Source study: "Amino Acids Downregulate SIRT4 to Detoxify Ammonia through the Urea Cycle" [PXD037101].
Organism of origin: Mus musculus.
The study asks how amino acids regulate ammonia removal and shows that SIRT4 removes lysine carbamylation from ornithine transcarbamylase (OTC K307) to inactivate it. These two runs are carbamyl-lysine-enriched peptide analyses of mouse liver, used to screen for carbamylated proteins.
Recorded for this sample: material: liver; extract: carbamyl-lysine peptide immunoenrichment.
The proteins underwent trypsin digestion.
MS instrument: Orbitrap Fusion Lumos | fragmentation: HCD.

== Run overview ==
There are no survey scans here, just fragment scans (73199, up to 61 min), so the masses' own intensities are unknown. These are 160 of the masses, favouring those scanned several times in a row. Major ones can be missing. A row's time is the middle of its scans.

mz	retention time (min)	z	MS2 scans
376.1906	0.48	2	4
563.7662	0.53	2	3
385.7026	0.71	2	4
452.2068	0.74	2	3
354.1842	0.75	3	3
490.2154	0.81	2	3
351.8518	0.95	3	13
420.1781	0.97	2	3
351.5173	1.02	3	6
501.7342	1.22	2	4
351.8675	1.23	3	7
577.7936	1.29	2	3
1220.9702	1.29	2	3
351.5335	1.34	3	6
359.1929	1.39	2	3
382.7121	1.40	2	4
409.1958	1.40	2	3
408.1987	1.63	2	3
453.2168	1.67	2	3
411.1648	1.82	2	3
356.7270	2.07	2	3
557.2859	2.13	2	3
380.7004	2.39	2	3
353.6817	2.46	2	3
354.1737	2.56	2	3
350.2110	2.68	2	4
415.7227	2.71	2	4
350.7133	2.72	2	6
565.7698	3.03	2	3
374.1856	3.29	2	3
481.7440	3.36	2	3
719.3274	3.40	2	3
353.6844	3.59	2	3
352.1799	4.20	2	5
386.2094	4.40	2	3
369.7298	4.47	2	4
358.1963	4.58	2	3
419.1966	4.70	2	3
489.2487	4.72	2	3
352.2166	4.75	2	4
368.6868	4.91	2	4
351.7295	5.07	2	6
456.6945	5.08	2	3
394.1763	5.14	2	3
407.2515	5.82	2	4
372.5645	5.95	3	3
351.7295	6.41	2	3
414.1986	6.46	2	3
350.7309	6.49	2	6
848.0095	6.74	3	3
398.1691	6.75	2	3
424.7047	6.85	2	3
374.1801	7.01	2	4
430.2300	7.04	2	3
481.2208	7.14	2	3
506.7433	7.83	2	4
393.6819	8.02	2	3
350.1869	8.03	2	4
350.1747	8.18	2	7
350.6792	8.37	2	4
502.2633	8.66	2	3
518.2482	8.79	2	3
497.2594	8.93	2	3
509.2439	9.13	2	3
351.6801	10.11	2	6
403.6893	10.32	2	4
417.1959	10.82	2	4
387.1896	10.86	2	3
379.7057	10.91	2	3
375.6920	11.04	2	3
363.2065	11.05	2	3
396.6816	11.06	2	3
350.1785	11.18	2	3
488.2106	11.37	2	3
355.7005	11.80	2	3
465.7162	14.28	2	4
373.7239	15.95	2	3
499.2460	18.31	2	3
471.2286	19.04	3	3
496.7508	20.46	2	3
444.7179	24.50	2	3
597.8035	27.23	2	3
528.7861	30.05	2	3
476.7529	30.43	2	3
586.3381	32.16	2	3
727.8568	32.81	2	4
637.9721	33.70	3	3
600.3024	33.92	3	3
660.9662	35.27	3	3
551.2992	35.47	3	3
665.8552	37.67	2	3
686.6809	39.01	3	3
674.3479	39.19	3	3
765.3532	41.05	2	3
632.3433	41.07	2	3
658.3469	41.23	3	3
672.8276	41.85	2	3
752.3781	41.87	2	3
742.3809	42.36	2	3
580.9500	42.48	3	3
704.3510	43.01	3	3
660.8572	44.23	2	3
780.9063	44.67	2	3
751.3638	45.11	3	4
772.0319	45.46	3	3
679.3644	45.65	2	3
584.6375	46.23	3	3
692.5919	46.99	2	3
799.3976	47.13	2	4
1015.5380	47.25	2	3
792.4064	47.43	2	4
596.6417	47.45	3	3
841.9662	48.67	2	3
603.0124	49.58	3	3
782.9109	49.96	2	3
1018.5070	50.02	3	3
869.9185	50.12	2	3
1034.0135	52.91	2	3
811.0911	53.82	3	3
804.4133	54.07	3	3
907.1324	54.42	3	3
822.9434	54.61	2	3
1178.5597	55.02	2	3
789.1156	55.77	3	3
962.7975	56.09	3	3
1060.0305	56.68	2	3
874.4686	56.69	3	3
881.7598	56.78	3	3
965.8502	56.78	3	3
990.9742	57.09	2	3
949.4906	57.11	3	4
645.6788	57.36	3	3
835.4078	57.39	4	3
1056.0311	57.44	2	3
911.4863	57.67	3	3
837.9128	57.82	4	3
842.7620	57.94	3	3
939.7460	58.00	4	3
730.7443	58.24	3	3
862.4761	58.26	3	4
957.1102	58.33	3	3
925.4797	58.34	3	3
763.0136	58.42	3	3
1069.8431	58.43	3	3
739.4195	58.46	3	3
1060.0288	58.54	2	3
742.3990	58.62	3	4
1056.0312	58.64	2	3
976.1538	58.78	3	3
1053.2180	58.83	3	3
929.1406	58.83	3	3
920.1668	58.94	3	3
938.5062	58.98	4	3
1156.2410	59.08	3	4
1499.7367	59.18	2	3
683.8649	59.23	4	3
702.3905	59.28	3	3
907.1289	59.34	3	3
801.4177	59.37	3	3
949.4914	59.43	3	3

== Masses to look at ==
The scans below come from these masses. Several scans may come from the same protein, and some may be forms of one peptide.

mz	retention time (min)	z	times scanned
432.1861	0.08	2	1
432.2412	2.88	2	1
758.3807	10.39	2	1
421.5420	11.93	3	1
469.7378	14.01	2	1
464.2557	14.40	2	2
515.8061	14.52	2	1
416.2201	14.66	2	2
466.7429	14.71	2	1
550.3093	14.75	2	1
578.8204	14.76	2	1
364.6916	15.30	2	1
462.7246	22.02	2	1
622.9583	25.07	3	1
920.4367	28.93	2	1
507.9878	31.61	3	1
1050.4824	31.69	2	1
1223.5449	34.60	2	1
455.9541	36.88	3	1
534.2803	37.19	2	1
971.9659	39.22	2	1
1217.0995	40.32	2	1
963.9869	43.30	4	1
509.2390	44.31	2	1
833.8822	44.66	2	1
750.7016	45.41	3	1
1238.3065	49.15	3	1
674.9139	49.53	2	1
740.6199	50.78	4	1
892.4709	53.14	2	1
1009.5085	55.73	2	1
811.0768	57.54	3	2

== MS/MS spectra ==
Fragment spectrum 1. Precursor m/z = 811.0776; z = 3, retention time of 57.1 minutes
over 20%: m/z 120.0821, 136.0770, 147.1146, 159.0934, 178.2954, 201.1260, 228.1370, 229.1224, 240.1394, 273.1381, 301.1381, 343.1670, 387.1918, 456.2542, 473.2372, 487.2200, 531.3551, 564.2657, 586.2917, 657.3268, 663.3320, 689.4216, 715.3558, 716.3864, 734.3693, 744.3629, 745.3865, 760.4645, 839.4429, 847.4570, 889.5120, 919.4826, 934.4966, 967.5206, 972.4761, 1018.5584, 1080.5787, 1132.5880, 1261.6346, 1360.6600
Possible sequences:
1. NWWVASIDVVENEEASASVVVK [fairly confident, 90%]
Source protein: Dihydropteridine reductase (Qdpr, Q8BVI4)
What each peak is:
147.1146,y1
159.0934,W immonium
273.1381,a2
301.1381,b2
343.1670,int. VEN
387.1918,int. ASID
487.2200,b3
531.3551,y5
586.2917,b4
657.3268,b5
689.4216,y7
744.3629,b6
760.4645,y8
839.4429,b7-H2O
889.5120,y9
972.4761,b8
1018.5584,y10
1132.5880,y11
1261.6346,y12

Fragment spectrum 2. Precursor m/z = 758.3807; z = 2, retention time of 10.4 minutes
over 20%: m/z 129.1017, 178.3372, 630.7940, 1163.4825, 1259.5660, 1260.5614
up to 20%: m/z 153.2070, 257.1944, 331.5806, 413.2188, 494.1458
Possible sequences:
1. KKPYDSANAQHEK [tentative, 60%]
2. another sequence or form [tentative, 40%]
Source protein: ELMO domain-containing protein 2 (Elmod2, Q8BGF6), if the peptide is right
What each peak is:
129.1017,y1-H2O
257.1944,b2
413.2188,y3
1259.5660,y11

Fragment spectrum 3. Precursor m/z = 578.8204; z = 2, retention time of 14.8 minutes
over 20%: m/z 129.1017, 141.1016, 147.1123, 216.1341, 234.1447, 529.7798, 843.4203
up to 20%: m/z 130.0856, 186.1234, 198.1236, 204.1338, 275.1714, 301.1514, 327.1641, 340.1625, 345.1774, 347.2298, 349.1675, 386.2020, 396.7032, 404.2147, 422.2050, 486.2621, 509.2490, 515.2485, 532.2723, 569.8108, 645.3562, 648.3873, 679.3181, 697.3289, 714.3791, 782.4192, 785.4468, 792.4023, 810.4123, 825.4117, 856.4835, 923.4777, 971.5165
Possible sequences:
1. K(+57.02)DAHSTLLSK [leaning, 70%]
2. (+57.02)-KDAHSTLLSK [doubtful, 15%]
Source protein: Protein NipSnap homolog 1 (Nipsnap1, O55125)
What each peak is (top candidate):
129.1017,y1-H2O
130.0856,y1-NH3
147.1123,y1
216.1341,y2-H2O
234.1447,y2
301.1514,b2
340.1625,b6-H2O 2+
347.2298,y3
349.1675,b6 2+
396.7032,b7-H2O 2+
486.2621,y9 2+
509.2490,b4
569.8108,p-H2O 2+
648.3873,y6
679.3181,b6-H2O
697.3289,b6
782.4192,a7
785.4468,y7
792.4023,b7-H2O
810.4123,b7
856.4835,y8
971.5165,y9

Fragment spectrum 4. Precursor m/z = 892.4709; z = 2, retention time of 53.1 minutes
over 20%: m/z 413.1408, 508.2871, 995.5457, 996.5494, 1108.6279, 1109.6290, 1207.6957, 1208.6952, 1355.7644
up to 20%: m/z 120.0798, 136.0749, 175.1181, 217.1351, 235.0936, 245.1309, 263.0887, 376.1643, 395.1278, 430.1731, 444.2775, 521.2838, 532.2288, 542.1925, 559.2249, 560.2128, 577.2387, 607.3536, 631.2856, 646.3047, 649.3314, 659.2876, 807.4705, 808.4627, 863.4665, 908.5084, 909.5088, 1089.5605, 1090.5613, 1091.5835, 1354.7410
Possible sequences:
1. SGGGGNFVLSTSLVGYLR [confident, 99%]
Source protein: Peroxisomal carnitine O-octanoyltransferase (Crot, Q9DC50)
What each peak is:
120.0798,F immonium
136.0749,Y immonium
175.1181,y1
413.1408,b6-NH3
430.1731,b6
508.2871,y4
559.2249,b7-H2O
560.2128,b7-NH3
577.2387,b7
607.3536,y5
659.2876,b8-NH3
807.4705,y7
908.5084,y8
995.5457,y9
996.5494,y9 M+1
1108.6279,y10
1207.6957,y11

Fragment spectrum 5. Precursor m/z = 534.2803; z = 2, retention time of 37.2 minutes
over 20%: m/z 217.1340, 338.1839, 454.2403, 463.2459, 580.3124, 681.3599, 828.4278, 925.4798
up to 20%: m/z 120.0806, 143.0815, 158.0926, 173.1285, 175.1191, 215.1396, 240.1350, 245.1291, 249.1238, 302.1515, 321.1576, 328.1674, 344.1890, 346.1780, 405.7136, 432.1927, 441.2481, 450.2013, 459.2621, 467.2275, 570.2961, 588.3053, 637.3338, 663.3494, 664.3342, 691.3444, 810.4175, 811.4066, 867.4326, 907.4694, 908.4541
Possible sequences:
1. AAPFTLEYR [confident, 99%]
Source protein: Inorganic pyrophosphatase (Ppa1, Q9D819)
What each peak is:
120.0806,F immonium
143.0815,b2
158.0926,y1-NH3
175.1191,y1
215.1396,int. TL
217.1340,int. PF-CO
240.1350,b3
245.1291,int. PF
249.1238,int. FT
321.1576,y2-NH3
328.1674,int. PFT-H2O
338.1839,y2
346.1780,int. PFT
405.7136,y6-H2O 2+
450.2013,y3-NH3
454.2403,y7-H2O 2+
459.2621,int. PFTL
463.2459,y7 2+
467.2275,y3
580.3124,y4
588.3053,int. PFTLE
663.3494,y5-H2O
664.3342,y5-NH3
681.3599,y5
810.4175,y6-H2O
811.4066,y6-NH3
828.4278,y6
907.4694,y7-H2O
908.4541,y7-NH3
925.4798,y7

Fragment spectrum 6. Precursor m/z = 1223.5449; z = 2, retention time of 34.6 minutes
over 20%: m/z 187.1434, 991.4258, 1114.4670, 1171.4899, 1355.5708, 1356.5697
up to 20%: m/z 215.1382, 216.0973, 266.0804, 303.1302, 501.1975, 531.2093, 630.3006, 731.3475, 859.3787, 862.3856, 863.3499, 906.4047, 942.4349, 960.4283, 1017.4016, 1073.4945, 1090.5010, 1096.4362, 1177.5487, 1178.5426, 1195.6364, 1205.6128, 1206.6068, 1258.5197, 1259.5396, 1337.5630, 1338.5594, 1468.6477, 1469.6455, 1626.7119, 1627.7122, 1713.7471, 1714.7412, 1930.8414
Possible sequences:
1. TLSQSSESGTLPSGPPGHTMEVSC(+57.02) [fairly confident, 90%]
Source protein: Protein NDRG2 (Ndrg2, Q9QYG0)
What each peak is:
187.1434,a2
215.1382,b2
216.0973,int. SQ
266.0804,y2
303.1302,int. SQS
859.3787,b9-H2O
863.3499,y7
960.4283,b10-H2O
1017.4016,y9
1073.4945,b11-H2O
1096.4362,y10-H2O
1114.4670,y10
1171.4899,y11
1258.5197,y12
1337.5630,y13-H2O
1338.5594,y13-H2O M+1
1355.5708,y13
1356.5697,y13 M+1
1468.6477,y14
1469.6455,y14 M+1
1626.7119,y16
1627.7122,y16 M+1
1713.7471,y17

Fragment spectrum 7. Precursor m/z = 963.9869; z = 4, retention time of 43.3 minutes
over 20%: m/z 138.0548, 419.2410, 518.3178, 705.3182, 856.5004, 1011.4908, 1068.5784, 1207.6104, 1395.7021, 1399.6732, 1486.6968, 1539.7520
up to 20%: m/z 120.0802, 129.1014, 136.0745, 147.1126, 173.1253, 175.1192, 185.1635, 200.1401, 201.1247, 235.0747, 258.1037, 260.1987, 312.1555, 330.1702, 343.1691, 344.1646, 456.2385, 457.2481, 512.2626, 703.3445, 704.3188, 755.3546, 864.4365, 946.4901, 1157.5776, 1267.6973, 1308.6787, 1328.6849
Possible sequences: no peptide assigned

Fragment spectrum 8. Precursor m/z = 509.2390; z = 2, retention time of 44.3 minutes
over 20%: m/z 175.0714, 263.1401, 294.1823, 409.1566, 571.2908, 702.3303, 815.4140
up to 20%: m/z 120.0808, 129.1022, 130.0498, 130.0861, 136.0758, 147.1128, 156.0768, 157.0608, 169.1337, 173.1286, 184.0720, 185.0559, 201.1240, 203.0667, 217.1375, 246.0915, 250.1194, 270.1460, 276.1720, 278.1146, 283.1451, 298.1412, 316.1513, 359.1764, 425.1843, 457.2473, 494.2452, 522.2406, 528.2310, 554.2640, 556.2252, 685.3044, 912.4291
Possible sequences:
1. DSIMNYFK [confident, 99%]
Source protein: Peroxisomal carnitine O-octanoyltransferase (Crot, Q9DC50)
What each peak is:
120.0808,F immonium
129.1022,y1-H2O
130.0861,y1-NH3
136.0758,Y immonium
147.1128,y1
173.1286,int. SI-CO
175.0714,a2
185.0559,b2-H2O
201.1240,int. SI
203.0667,b2
246.0915,int. MN
250.1194,int. NY-CO
276.1720,y2-H2O
278.1146,int. NY
294.1823,y2
298.1412,b3-H2O
316.1513,b3
359.1764,int. IMN
409.1566,int. MNY
425.1843,int. NYF
457.2473,y3
522.2406,int. IMNY
554.2640,y4-NH3
556.2252,int. MNYF
571.2908,y4
685.3044,y5-NH3
702.3303,y5
815.4140,y6

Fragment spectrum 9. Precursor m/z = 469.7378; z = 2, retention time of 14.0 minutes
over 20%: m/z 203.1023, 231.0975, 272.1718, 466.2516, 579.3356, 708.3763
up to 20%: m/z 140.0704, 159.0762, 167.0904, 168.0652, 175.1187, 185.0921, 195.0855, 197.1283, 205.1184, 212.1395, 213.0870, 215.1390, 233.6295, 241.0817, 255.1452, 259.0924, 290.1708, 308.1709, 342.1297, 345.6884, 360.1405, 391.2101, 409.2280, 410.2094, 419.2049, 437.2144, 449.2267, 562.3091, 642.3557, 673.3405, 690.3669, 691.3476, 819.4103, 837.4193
Possible sequences:
1. TEELGHPR [confident, 99%]
Source protein: Inorganic pyrophosphatase 2, mitochondrial (Ppa2, Q91VM9)
What each peak is:
175.1187,y1
195.0855,int. GH
203.1023,a2
213.0870,b2-H2O
231.0975,b2
233.6295,y4 2+
241.0817,int. EE-H2O
255.1452,y2-NH3
259.0924,int. EE
272.1718,y2
290.1708,y5 2+
308.1709,int. LGH
342.1297,b3-H2O
345.6884,y6-H2O 2+
360.1405,b3
409.2280,y3
410.2094,y7-H2O 2+
437.2144,int. ELGH
449.2267,y4-NH3
466.2516,y4
562.3091,y5-NH3
579.3356,y5
690.3669,y6-H2O
691.3476,y6-NH3
708.3763,y6
819.4103,y7-H2O
837.4193,y7

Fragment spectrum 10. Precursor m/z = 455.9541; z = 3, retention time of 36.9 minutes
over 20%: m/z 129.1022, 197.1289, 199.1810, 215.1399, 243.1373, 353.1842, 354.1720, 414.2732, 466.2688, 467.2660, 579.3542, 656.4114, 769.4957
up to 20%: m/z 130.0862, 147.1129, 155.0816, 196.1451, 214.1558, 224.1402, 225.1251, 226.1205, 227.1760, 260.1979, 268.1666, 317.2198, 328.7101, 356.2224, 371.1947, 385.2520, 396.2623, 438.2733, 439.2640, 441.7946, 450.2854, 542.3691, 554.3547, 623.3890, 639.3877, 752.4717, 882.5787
Possible sequences:
1. QLELILNKPGLK [confident, 99%]
Source protein: Aldo-keto reductase family 1 member D1 (Akr1d1, Q8VCX1)
What each peak is:
129.1022,y1-H2O
130.0862,y1-NH3
147.1129,y1
155.0816,int. PG
199.1810,int. LI-CO
214.1558,a2
215.1399,int. LE-CO
224.1402,b2-H2O
225.1251,b2-NH3
227.1760,int. LI
243.1373,int. LE
260.1979,y2
268.1666,int. PGL
317.2198,y3
328.7101,y6 2+
353.1842,b3-H2O
356.2224,int. LEL
371.1947,b3
385.2520,y7 2+
396.2623,y4-H2O
414.2732,y4
441.7946,y8 2+
466.2688,b4-H2O
542.3691,y5
579.3542,b5-H2O
639.3877,y6-NH3
656.4114,y6
752.4717,y7-NH3
769.4957,y7
882.5787,y8

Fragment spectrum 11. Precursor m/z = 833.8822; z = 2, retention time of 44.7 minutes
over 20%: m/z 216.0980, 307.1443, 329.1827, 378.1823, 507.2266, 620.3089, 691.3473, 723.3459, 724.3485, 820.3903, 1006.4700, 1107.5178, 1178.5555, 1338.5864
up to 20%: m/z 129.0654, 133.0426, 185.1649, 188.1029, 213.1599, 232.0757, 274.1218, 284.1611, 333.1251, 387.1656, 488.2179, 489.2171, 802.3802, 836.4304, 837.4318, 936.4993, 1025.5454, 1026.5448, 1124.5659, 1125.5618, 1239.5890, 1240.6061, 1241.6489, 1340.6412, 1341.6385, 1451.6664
Possible sequences:
1. TNLC(+57.02)ATWEALEAC(+57.02)K [confident, 99%]
Source protein: Aldo-keto reductase family 1 member D1 (Akr1d1, Q8VCX1)
What each peak is:
133.0426,C(cam) immonium
188.1029,a2
216.0980,b2
232.0757,int. C(+57.02)A
274.1218,int. LC(+57.02)
307.1443,y2
329.1827,b3
333.1251,int. C(+57.02)AT
378.1823,y3
387.1656,int. WEA
488.2179,int. ATWE
489.2171,b4
507.2266,y4
620.3089,y5
691.3473,y6
802.3802,y7-H2O
820.3903,y7
1006.4700,y8
1107.5178,y9
1178.5555,y10
1338.5864,y11
1451.6664,y12

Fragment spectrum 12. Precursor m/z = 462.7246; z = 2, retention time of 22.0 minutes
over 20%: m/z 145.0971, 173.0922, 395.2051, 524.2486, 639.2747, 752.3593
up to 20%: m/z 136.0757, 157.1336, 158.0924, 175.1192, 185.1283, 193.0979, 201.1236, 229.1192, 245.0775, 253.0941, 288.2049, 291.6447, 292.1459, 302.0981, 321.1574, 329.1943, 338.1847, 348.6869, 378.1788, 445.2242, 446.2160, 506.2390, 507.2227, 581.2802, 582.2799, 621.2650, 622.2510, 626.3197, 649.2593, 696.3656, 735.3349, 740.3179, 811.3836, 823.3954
Possible sequences:
1. TAIDEGYR [confident, 99%]
Source protein: Aldo-keto reductase family 1 member D1 (Akr1d1, Q8VCX1)
What each peak is:
136.0757,Y immonium
145.0971,a2
157.1336,int. AI-CO
158.0924,y1-NH3
173.0922,b2
175.1192,y1
185.1283,int. AI
201.1236,int. ID-CO
229.1192,int. ID
245.0775,int. DE
302.0981,int. DEG
321.1574,y2-NH3
338.1847,y2
378.1788,y3-NH3
395.2051,y3
506.2390,y4-H2O
507.2227,y4-NH3
524.2486,y4
621.2650,y5-H2O
622.2510,y5-NH3
639.2747,y5
735.3349,y6-NH3
752.3593,y6
823.3954,y7

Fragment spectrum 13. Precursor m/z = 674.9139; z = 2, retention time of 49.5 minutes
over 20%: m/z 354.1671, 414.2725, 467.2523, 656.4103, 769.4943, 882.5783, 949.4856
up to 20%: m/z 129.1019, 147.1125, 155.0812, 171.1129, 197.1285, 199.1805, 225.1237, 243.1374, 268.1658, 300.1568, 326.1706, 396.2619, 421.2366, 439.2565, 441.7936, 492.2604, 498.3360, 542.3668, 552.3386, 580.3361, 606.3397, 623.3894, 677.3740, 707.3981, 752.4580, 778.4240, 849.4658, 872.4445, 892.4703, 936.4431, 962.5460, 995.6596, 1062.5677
Relative to scan 10, the neutral mass is about 17.03 Da lighter. The peaks in common include that scan's y1, y4, y5, y6, y7, y8 and y8 2+. Shifted by that mass: that scan's b3 to 354.1671.
Possible sequences:
1. (-17.03)-QLELILNKPGLK [confident, 99%]
Source protein: Aldo-keto reductase family 1 member D1 (Akr1d1, Q8VCX1)
What each peak is:
129.1019,y1-H2O
147.1125,y1
155.0812,int. PG
171.1129,int. GL
197.1285,a2
225.1237,b2
268.1658,int. PGL
326.1706,a3
354.1671,b3
396.2619,y4-H2O
414.2725,y4
439.2565,a4
441.7936,y8 2+
467.2523,b4
498.3360,y9 2+
542.3668,y5
552.3386,a5
580.3361,b5
656.4103,y6
769.4943,y7
882.5783,y8
995.6596,y9

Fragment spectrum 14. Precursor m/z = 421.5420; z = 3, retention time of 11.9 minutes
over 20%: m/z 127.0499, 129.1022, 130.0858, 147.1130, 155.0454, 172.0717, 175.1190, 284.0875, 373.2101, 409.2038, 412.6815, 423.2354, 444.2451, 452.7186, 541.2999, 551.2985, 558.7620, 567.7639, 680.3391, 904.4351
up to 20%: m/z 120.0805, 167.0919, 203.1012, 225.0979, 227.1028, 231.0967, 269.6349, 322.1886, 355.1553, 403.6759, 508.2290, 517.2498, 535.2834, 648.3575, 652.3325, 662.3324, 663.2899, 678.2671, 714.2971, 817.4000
Possible sequences:
1. KTESHEQTFR [confident, 99%]
Source protein: Factor VII-activating protease (Habp2, Q8K0D2)
What each peak is:
120.0805,F immonium
175.1190,y1
225.0979,int. SH
231.0967,int. TE
322.1886,y2
409.2038,y6 2+
423.2354,y3
452.7186,y7 2+
508.2290,y8-H2O 2+
551.2985,y4
558.7620,y9-H2O 2+
567.7639,y9 2+
662.3324,y5-H2O
680.3391,y5
817.4000,y6
904.4351,y7

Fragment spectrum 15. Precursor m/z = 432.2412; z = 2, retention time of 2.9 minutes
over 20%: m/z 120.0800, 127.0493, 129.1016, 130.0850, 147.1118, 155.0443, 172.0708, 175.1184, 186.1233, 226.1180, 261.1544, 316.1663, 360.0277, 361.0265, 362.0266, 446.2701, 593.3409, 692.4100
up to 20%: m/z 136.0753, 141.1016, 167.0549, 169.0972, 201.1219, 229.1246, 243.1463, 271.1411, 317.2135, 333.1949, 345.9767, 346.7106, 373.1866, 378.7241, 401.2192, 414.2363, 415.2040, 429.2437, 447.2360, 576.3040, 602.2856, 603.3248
Possible sequences:
1. GNVFK(+57.02)NK [fairly confident, 90%]
Source protein: Large ribosomal subunit protein eL19 (Rpl19, P84099)
What each peak is:
120.0800,F immonium
129.1016,y1-H2O
130.0850,y1-NH3
147.1118,y1
155.0443,b2-NH3
172.0708,b2
243.1463,a3
261.1544,y2
271.1411,b3
333.1949,int. FK(+57.02)
346.7106,y5 2+
429.2437,y3-NH3
446.2701,y3
447.2360,int. FK(+57.02)N
576.3040,y4-NH3
593.3409,y4
603.3248,b5
692.4100,y5

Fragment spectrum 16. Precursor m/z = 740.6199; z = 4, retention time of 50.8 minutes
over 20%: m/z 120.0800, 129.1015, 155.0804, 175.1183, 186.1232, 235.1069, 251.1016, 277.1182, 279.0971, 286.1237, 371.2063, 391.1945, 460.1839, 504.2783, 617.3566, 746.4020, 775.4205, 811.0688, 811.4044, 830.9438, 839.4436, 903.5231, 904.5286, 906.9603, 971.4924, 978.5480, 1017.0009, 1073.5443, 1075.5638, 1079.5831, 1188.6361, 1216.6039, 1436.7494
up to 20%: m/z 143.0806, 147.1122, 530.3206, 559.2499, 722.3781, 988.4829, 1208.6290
Possible sequences:
1. AALDGTPGMIGYGMAK(+57.02)GAVHQLC(+57.02)QSLAGK [doubtful, 30%]
2. AALDGTPGMIGYGMAKGAVH(+57.02)QLC(+57.02)QSLAGK [doubtful, 5%]
3. another sequence or form [leaning, 65%]
Source protein: Dihydropteridine reductase (Qdpr, Q8BVI4), if the peptide is right
What each peak is (top candidate):
129.1015,y1-H2O
143.0806,b2
147.1122,y1
186.1232,y2-H2O
811.0688,y23 3+
811.4044,y23 3+ M+1
906.9603,y17 2+
988.4829,y18 2+
1017.0009,y19 2+
1073.5443,y20 2+

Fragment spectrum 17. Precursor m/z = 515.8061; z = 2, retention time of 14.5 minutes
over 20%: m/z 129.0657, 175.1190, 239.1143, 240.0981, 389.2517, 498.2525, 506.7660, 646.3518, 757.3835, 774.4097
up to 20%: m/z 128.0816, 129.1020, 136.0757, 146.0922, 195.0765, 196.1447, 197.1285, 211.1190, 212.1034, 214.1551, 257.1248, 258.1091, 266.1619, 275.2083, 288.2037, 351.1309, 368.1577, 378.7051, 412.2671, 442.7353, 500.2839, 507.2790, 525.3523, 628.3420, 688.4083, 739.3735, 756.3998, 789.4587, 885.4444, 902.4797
Possible sequences:
1. QLTYIHKK [fairly confident, 90%]
Source protein: Peroxisomal carnitine O-octanoyltransferase (Crot, Q9DC50)
What each peak is:
129.1020,y1-H2O
136.0757,Y immonium
214.1551,a2
275.2083,y2
378.7051,b6 2+
412.2671,y3
525.3523,y4
688.4083,y5
739.3735,b6-NH3
756.3998,b6
789.4587,y6

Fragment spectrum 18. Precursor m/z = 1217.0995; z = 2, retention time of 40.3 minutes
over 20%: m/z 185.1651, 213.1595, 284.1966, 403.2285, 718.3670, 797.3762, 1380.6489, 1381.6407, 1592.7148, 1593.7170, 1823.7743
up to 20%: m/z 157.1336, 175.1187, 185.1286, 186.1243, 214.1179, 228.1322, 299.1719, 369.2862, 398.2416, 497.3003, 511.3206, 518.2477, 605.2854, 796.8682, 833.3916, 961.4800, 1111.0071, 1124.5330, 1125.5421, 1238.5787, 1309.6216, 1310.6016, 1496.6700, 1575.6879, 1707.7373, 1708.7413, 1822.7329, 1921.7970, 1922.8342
Possible sequences:
1. VIAINVDDPDAAN(+0.98)YKDISDVER [leaning, 65%]
2. another sequence or form [doubtful, 35%]
Source protein: Inorganic pyrophosphatase (Ppa1, Q9D819), if the peptide is right
What each peak is:
157.1336,int. IA-CO
175.1187,y1
185.1286,int. IA
185.1651,a2
213.1595,b2
214.1179,int. NV
228.1322,int. IN
284.1966,b3
403.2285,y3
511.3206,b5
518.2477,y4
605.2854,y5
718.3670,y6
797.3762,y14 2+
833.3916,y7
961.4800,y8
1111.0071,y20 2+
1124.5330,y9
1125.5421,y9 M+1
1309.6216,b13
1310.6016,y11
1381.6407,y12
1496.6700,y13
1575.6879,y14-H2O
1593.7170,y14
1708.7413,y15
1823.7743,y16
1922.8342,y17

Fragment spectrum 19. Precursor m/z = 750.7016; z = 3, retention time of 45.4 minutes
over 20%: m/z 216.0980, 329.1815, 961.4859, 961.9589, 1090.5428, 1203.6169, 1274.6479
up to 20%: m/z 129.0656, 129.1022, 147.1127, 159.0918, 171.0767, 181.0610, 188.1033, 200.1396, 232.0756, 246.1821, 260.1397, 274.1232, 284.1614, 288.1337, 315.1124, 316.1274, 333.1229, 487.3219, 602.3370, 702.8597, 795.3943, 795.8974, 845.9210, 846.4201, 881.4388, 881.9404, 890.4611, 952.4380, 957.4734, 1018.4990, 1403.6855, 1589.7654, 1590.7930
Relative to scan 11, the neutral mass is about 583.33 Da heavier. The peaks in common include scan 11's b2 and b3. Shifted by that mass: scan 11's y2 to 890.4611 (y8 here), y4 to 1090.5428 (y10 here), y5 to 1203.6169 (y11 here).
Possible sequences:
1. TNLC(+57.02)ATWEALEAC(+57.02)KDAGLVK [confident, 99%]
Source protein: Aldo-keto reductase family 1 member D1 (Akr1d1, Q8VCX1)
What each peak is:
129.0656,int. AG
129.1022,y1-H2O
147.1127,y1
159.0918,W immonium
188.1033,a2
216.0980,b2
232.0756,int. C(+57.02)A
246.1821,y2
260.1397,int. TW-CO
288.1337,int. TW
315.1124,int. C(+57.02)AT-H2O
316.1274,int. WE
329.1815,b3
333.1229,int. C(+57.02)AT
487.3219,y5
602.3370,y6
795.3943,y14 2+
795.8974,y14 2+ M+1
845.9210,y15 2+
846.4201,y15 2+ M+1
881.4388,y16 2+
881.9404,y16 2+ M+1
890.4611,y8
952.4380,y17-H2O 2+
1090.5428,y10
1203.6169,y11
1274.6479,y12
1403.6855,y13
1589.7654,y14

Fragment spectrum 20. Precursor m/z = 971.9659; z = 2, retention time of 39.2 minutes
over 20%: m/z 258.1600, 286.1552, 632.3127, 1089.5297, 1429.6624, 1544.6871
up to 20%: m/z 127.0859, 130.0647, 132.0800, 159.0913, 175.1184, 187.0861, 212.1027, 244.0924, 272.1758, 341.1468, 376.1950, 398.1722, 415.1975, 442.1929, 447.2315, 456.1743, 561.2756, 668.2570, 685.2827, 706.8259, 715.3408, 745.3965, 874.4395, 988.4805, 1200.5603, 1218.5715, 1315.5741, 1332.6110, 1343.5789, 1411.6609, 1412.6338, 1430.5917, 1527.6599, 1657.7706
Possible sequences:
1. VWLDPNETNEIANANSR [confident, 99%]
Source protein: Large ribosomal subunit protein eL19 (Rpl19, P84099)
What each peak is:
159.0913,W immonium
175.1184,y1
212.1027,int. PN
244.0924,int. NE
258.1600,a2
286.1552,b2
341.1468,int. PNE
376.1950,y3
415.1975,int. WLD
442.1929,int. PNET
447.2315,y4
456.1743,int. DPNE
561.2756,y5
632.3127,y6
685.2827,int. PNETNE
706.8259,y13-NH3 2+
715.3408,y13 2+
745.3965,y7
874.4395,y8
988.4805,y9
1089.5297,y10
1200.5603,y11-H2O
1218.5715,y11
1315.5741,y12-NH3
1332.6110,y12
1411.6609,y13-H2O
1412.6338,y13-NH3
1429.6624,y13
1527.6599,y14-NH3
1544.6871,y14
1657.7706,y15

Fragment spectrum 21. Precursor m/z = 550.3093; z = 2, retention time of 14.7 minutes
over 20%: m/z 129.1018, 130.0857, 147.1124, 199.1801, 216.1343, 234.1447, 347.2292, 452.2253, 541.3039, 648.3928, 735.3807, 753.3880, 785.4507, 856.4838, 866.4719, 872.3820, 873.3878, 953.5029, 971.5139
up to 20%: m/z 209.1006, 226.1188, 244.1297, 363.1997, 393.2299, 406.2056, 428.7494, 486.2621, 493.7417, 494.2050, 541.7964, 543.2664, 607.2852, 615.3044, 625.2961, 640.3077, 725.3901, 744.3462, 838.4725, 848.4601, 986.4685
Possible sequences:
1. KDAHSTLLSK [confident, 99%]
Source protein: Protein NipSnap homolog 1 (Nipsnap1, O55125)
What each peak is:
129.1018,y1-H2O
130.0857,y1-NH3
147.1124,y1
216.1343,a2
226.1188,b2-H2O
234.1447,y2
244.1297,b2
347.2292,y3
393.2299,y7 2+
428.7494,y8 2+
452.2253,b4
486.2621,y9 2+
541.3039,p-H2O 2+
541.7964,p-NH3 2+
640.3077,b6
648.3928,y6
725.3901,a7
735.3807,b7-H2O
753.3880,b7
785.4507,y7
838.4725,y8-H2O
848.4601,b8-H2O
856.4838,y8
866.4719,b8
953.5029,b9
971.5139,y9

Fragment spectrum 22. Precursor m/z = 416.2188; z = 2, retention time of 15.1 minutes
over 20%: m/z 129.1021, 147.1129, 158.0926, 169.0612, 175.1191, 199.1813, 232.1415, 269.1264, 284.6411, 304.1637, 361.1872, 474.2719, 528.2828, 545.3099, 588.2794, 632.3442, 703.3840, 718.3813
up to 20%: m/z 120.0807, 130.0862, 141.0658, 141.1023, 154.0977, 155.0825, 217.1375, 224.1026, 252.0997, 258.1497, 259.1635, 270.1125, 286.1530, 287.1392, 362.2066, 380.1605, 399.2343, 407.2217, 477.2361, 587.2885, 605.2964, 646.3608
Possible sequences:
1. QASALEGR [confident, 99%]
Source protein: Exosome complex exonuclease RRP44 (Dis3, Q9CSH3)
What each peak is:
158.0926,y1-NH3
175.1191,y1
232.1415,y2
269.1264,b3-H2O
270.1125,b3-NH3
287.1392,b3
361.1872,y3
407.2217,p-H2O 2+
474.2719,y4
528.2828,y5-NH3
545.3099,y5
632.3442,y6
703.3840,y7

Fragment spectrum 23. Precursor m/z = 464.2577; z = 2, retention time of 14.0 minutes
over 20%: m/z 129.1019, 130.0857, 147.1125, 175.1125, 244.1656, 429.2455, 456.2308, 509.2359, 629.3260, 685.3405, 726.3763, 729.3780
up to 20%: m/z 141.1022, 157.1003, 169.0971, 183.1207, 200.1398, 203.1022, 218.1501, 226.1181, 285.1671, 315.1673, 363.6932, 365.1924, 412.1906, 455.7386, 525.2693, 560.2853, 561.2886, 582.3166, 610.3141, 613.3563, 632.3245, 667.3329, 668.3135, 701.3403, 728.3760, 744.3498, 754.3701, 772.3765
Possible sequences:
1. AKPAMPQGK [confident, 99%]
Source protein: ATP-citrate synthase (Acly, Q91V92)
What each peak is:
129.1019,y1-H2O
130.0857,y1-NH3
147.1125,y1
200.1398,b2
315.1673,y3-NH3
429.2455,y4
560.2853,y5
728.3760,y7

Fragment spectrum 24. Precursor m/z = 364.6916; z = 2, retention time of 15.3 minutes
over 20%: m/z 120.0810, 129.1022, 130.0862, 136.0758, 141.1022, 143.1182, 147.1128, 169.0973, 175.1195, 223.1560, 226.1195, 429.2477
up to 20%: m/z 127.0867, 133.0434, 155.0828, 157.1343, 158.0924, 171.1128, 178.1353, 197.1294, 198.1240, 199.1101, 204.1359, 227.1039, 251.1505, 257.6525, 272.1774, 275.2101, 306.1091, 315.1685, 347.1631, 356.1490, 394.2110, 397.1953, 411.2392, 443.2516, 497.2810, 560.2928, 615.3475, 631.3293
Relative to scan 23, this peptide measures about 199.13 Da lighter. Recurring here: scan 23's y1, y4 and y5.
Possible sequences:
1. PAMPQGK [confident, 99%]
Source protein: ATP-citrate synthase (Acly, Q91V92)
What each peak is:
129.1022,y1-H2O
130.0862,y1-NH3
141.1022,a2
147.1128,y1
169.0973,b2
204.1359,y2
315.1685,y3-NH3
397.1953,b4
411.2392,y4-H2O
429.2477,y4
560.2928,y5
631.3293,y6

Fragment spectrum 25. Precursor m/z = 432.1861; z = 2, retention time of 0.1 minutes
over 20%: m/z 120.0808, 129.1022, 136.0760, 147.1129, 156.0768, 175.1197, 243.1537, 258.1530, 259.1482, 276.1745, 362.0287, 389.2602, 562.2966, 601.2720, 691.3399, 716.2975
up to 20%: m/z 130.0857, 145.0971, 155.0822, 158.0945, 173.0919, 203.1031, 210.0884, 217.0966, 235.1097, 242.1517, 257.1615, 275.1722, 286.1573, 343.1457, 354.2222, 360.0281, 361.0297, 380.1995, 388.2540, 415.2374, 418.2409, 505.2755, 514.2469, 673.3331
Possible sequences:
1. FDSSHDR [fairly confident, 95%]
Source protein: Peptidyl-prolyl cis-trans isomerase FKBP5 (Fkbp5, Q64378)
What each peak is:
120.0808,F immonium
158.0945,y1-NH3
175.1197,y1
235.1097,a2
514.2469,y4
601.2720,y5
716.2975,y6

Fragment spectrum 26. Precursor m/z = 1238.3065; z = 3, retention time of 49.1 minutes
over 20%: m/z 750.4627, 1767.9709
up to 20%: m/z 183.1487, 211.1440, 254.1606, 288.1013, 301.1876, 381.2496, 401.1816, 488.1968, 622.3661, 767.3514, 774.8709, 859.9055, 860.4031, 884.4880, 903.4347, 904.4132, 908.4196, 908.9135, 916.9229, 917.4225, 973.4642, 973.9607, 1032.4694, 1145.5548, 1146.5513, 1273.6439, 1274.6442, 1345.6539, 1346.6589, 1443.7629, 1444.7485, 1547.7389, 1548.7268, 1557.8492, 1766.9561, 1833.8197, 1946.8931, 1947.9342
Possible sequences:
1. (+43.01)-MNLSAAHHQISLSDGNNIPLIGLGTYSDPRPVPGK [doubtful, 30%]
2. another sequence or form [leaning, 70%]
Source protein: Aldo-keto reductase family 1 member D1 (Akr1d1, Q8VCX1), if the peptide is right
What each peak is:
183.1487,int. IP-CO
211.1440,int. IP
254.1606,int. PR
301.1876,y3
381.2496,int. PLIG
750.4627,y7
774.8709,b14 2+
860.4031,b16 2+
908.4196,b17-H2O 2+
908.9135,b17-NH3 2+
917.4225,b17 2+
973.9607,b18 2+
1146.5513,b10
1273.6439,y12
1274.6442,y12 M+1
1346.6589,b12
1443.7629,y14
1548.7268,b14
1766.9561,y17
1833.8197,b17
1946.8931,b18

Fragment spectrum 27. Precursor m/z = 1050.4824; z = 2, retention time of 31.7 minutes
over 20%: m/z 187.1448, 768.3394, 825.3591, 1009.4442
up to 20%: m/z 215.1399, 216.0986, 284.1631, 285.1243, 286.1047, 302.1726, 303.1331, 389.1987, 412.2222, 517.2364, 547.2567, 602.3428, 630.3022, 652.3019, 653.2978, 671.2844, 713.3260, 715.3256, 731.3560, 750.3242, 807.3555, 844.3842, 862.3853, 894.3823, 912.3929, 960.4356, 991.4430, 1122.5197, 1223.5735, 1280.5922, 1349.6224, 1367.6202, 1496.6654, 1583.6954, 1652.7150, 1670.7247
Relative to scan 6, the neutral mass is about 346.12 Da lighter. The peaks in common include that scan's b2. Moved by the same mass: that scan's y9 to 671.2844 (y6 here), y10 to 768.3394 (y7 here), y11 to 825.3591 (y8 here), y12 to 912.3929 (y9 here), y13 to 1009.4442 (y10 here).
Possible sequences:
1. TLSQSSESGTLPSGPPGHTME [confident, 99%]
Source protein: Protein NDRG2 (Ndrg2, Q9QYG0)
What each peak is:
187.1448,a2
215.1399,b2
216.0986,int. SQ
284.1631,b3-H2O
302.1726,b3
303.1331,int. SQS
412.2222,b4-H2O
671.2844,y6
715.3256,b7-H2O
750.3242,y7-H2O
768.3394,y7
807.3555,y8-H2O
825.3591,y8
894.3823,y9-H2O
912.3929,y9
960.4356,b10-H2O
991.4430,y10-H2O
1009.4442,y10
1122.5197,y11
1223.5735,y12
1280.5922,y13
1349.6224,y14-H2O
1367.6202,y14
1496.6654,y15
1583.6954,y16
1652.7150,y17-H2O
1670.7247,y17

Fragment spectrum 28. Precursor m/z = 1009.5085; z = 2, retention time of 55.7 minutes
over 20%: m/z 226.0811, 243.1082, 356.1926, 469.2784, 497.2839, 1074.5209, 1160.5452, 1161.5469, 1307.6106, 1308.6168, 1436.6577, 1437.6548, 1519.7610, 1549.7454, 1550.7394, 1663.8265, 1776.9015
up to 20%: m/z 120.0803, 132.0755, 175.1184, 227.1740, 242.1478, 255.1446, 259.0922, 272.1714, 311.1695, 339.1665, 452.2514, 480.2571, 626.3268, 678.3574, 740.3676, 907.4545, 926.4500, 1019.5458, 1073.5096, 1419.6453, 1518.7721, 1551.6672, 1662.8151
Possible sequences:
1. NQLLLEFSFWNEPQPR [confident, 99%]
Source protein: Protein NipSnap homolog 1 (Nipsnap1, O55125)
What each peak is:
120.0803,F immonium
175.1184,y1
226.0811,b2-NH3
227.1740,int. LL
242.1478,int. QL
243.1082,b2
255.1446,y2-NH3
272.1714,y2
339.1665,b3-NH3
356.1926,b3
452.2514,b4-NH3
469.2784,b4
480.2571,y4-NH3
497.2839,y4
626.3268,y5
740.3676,y6
926.4500,y7
1073.5096,y8
1160.5452,y9
1161.5469,y9 M+1
1307.6106,y10
1419.6453,y11-NH3
1436.6577,y11
1549.7454,y12
1662.8151,y13

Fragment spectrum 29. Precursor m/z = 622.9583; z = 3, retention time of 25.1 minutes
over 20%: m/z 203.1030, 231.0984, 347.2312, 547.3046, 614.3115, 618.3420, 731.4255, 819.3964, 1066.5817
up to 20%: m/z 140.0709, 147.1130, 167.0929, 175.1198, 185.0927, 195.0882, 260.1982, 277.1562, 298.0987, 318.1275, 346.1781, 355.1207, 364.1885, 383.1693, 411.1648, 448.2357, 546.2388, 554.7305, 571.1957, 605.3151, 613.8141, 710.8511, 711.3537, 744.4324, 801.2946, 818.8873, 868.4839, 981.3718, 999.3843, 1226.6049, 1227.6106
Possible sequences:
1. TESEGHC(+57.02)PTHIAVLC(+57.02)R [confident, 99%]
Source protein: Peroxisomal carnitine O-octanoyltransferase (Crot, Q9DC50)
What each peak is:
167.0929,int. GH-CO
175.1198,y1
195.0882,int. GH
203.1030,a2
231.0984,b2
298.0987,int. HC(+57.02)
318.1275,b3
355.1207,int. GHC(+57.02)
411.1648,int. SEGH
448.2357,y3
547.3046,y4
613.8141,y10 2+
618.3420,y5
710.8511,y12 2+
731.4255,y6
801.2946,b7
818.8873,y14 2+
868.4839,y7
981.3718,b9-H2O
999.3843,b9
1066.5817,y9
1226.6049,y10
1227.6106,y10 M+1

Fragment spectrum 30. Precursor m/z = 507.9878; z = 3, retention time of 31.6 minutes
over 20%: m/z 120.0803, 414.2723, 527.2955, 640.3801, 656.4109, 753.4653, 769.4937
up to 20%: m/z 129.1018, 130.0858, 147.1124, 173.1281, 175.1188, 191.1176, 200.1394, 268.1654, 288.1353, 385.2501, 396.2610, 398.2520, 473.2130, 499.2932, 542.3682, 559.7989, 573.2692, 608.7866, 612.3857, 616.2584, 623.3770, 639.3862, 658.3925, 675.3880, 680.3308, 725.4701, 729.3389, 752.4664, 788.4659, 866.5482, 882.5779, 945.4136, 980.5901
Relative to scan 10, the neutral mass is about 156.10 Da heavier. Recurring here: scan 10's y1, y4, y5, y6, y7, y7 2+ and y8. Shifted by that mass: that scan's b3 to 527.2955 (b4 here).
Possible sequences:
1. RQLELILNKPGLK [confident, 99%]
Source protein: Aldo-keto reductase family 1 member D1 (Akr1d1, Q8VCX1)
What each peak is:
129.1018,y1-H2O
130.0858,y1-NH3
147.1124,y1
191.1176,b3-NH3 2+
268.1654,int. PGL
385.2501,y7 2+
396.2610,y4-H2O
398.2520,b3
414.2723,y4
527.2955,b4
542.3682,y5
612.3857,a5
623.3770,b11-NH3 2+
639.3862,y6-NH3
640.3801,b5
656.4109,y6
725.4701,a6
752.4664,y7-NH3
753.4653,b6
769.4937,y7
866.5482,b7
882.5779,y8
980.5901,b8

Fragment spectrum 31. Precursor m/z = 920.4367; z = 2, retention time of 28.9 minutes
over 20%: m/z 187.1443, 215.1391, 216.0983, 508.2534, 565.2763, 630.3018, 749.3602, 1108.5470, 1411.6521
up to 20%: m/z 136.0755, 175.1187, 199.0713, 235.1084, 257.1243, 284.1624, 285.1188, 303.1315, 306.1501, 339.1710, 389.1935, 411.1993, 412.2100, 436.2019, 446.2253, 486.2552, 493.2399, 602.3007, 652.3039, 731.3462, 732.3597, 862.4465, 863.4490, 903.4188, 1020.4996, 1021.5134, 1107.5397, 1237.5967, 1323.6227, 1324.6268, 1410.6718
Compared with scan 27, this peptide measures about 260.09 Da lighter. Recurring here: that scan's b2. Shifted by that mass: that scan's y6 to 411.1993 (y4 here), y7 to 508.2534 (y5 here), y8 to 565.2763 (y6 here), y9 to 652.3039 (y7 here), y10 to 749.3602 (y8 here).
Possible sequences:
1. TLSQSSESGTLPSGPPGHT [confident, 99%]
Source protein: Protein NDRG2 (Ndrg2, Q9QYG0)
What each peak is:
187.1443,a2
215.1391,b2
216.0983,int. SQ
257.1243,y2
284.1624,b3-H2O
285.1188,int. SQS-H2O
303.1315,int. SQS
389.1935,int. PPGH
411.1993,y4
493.2399,int. PSGPPG
508.2534,y5
565.2763,y6
652.3039,y7
731.3462,y8-H2O
749.3602,y8
862.4465,y9
1020.4996,y11
1107.5397,y12
1323.6227,y14
1410.6718,y15
1411.6521,b15-H2O

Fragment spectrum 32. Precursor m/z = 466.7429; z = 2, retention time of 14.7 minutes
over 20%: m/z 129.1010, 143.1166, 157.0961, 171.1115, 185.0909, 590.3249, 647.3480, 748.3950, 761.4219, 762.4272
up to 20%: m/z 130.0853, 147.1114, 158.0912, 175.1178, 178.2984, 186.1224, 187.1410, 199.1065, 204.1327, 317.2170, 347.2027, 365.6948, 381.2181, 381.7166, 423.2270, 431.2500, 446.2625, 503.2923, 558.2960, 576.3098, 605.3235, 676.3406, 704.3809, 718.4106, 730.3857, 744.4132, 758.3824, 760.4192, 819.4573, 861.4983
Possible sequences:
1. SPTGSGVTAR [confident, 99%]
Source protein: Trans-L-3-hydroxyproline dehydratase (L3hypdh, Q9CXA2)
What each peak is:
157.0961,a2
158.0912,y1-NH3
171.1115,int. PT-CO
175.1178,y1
185.0909,b2
199.1065,int. PT
347.2027,y3
365.6948,y8-H2O 2+
423.2270,y9 2+
503.2923,y5
590.3249,y6
647.3480,y7
730.3857,y8-H2O
748.3950,y8

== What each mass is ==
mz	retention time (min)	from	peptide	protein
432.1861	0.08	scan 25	FDSSHDR	Fkbp5
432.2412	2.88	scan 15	GNVFK(+57.02)NK	Rpl19
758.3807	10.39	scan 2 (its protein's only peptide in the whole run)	KKPYDSANAQHEK (uncertain)	Elmod2, if the peptide is right (rests on one peptide)
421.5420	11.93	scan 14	KTESHEQTFR	Habp2
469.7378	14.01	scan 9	TEELGHPR	Ppa2
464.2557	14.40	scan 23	AKPAMPQGK	Acly
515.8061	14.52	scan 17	QLTYIHKK	Crot
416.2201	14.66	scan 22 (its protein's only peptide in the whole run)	QASALEGR	Dis3 (rests on one peptide)
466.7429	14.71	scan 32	SPTGSGVTAR	L3hypdh
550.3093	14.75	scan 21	KDAHSTLLSK	Nipsnap1
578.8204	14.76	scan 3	K(+57.02)DAHSTLLSK (site uncertain)	Nipsnap1
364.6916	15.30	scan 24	PAMPQGK	Acly
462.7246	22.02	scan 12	TAIDEGYR	Akr1d1
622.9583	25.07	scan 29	TESEGHC(+57.02)PTHIAVLC(+57.02)R	Crot
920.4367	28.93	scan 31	TLSQSSESGTLPSGPPGHT	Ndrg2
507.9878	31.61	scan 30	RQLELILNKPGLK	Akr1d1
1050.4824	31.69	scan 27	TLSQSSESGTLPSGPPGHTME	Ndrg2
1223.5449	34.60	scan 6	TLSQSSESGTLPSGPPGHTMEVSC(+57.02)	Ndrg2
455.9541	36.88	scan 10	QLELILNKPGLK	Akr1d1
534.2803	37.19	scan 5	AAPFTLEYR	Ppa1
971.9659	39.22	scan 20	VWLDPNETNEIANANSR	Rpl19
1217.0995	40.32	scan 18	VIAINVDDPDAAN(+0.98)YKDISDVER (uncertain)	Ppa1, if the peptide is right
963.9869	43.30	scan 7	unassigned	-
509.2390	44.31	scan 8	DSIMNYFK	Crot
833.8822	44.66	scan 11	TNLC(+57.02)ATWEALEAC(+57.02)K	Akr1d1
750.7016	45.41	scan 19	TNLC(+57.02)ATWEALEAC(+57.02)KDAGLVK	Akr1d1
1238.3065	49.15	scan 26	(+43.01)-MNLSAAHHQISLSDGNNIPLIGLGTYSDPRPVPGK (only a guess)	Akr1d1, if the peptide is right
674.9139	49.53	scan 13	(-17.03)-QLELILNKPGLK	Akr1d1
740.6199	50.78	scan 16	AALDGTPGMIGYGMAK(+57.02)GAVHQLC(+57.02)QSLAGK (only a guess)	Qdpr, if the peptide is right
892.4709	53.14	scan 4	SGGGGNFVLSTSLVGYLR	Crot
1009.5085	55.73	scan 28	NQLLLEFSFWNEPQPR	Nipsnap1
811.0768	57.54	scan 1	NWWVASIDVVENEEASASVVVK	Qdpr

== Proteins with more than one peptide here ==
- Scans 3, 21 and 28: 2 peptides of Protein NipSnap homolog 1 (Nipsnap1, O55125). These scans cover residues 56-65 and 164-179 of its 284 residues.
- Scans 4, 8, 17 and 29: 4 peptides of Peroxisomal carnitine O-octanoyltransferase (Crot, Q9DC50). These scans cover residues 174-197, 220-227 and 533-550 of its 612 residues.
- Scans 6, 27 and 31: 3 peptides of Protein NDRG2 (Ndrg2, Q9QYG0). These scans cover residues 348-371 of its 371 residues.
- Scans 10, 11, 12, 13, 19 and 30: 5 peptides of Aldo-keto reductase family 1 member D1 (Akr1d1, Q8VCX1). These scans cover residues 42-49, 144-163 and 173-185 of its 325 residues. Scan 26 may belong here too.
- Scans 15 and 20: 2 peptides of Large ribosomal subunit protein eL19 (Rpl19, P84099). These scans cover residues 22-38 and 129-135 of its 196 residues.
- Scans 23 and 24: 2 peptides of ATP-citrate synthase (Acly, Q91V92). These scans cover residues 470-478 of its 1091 residues.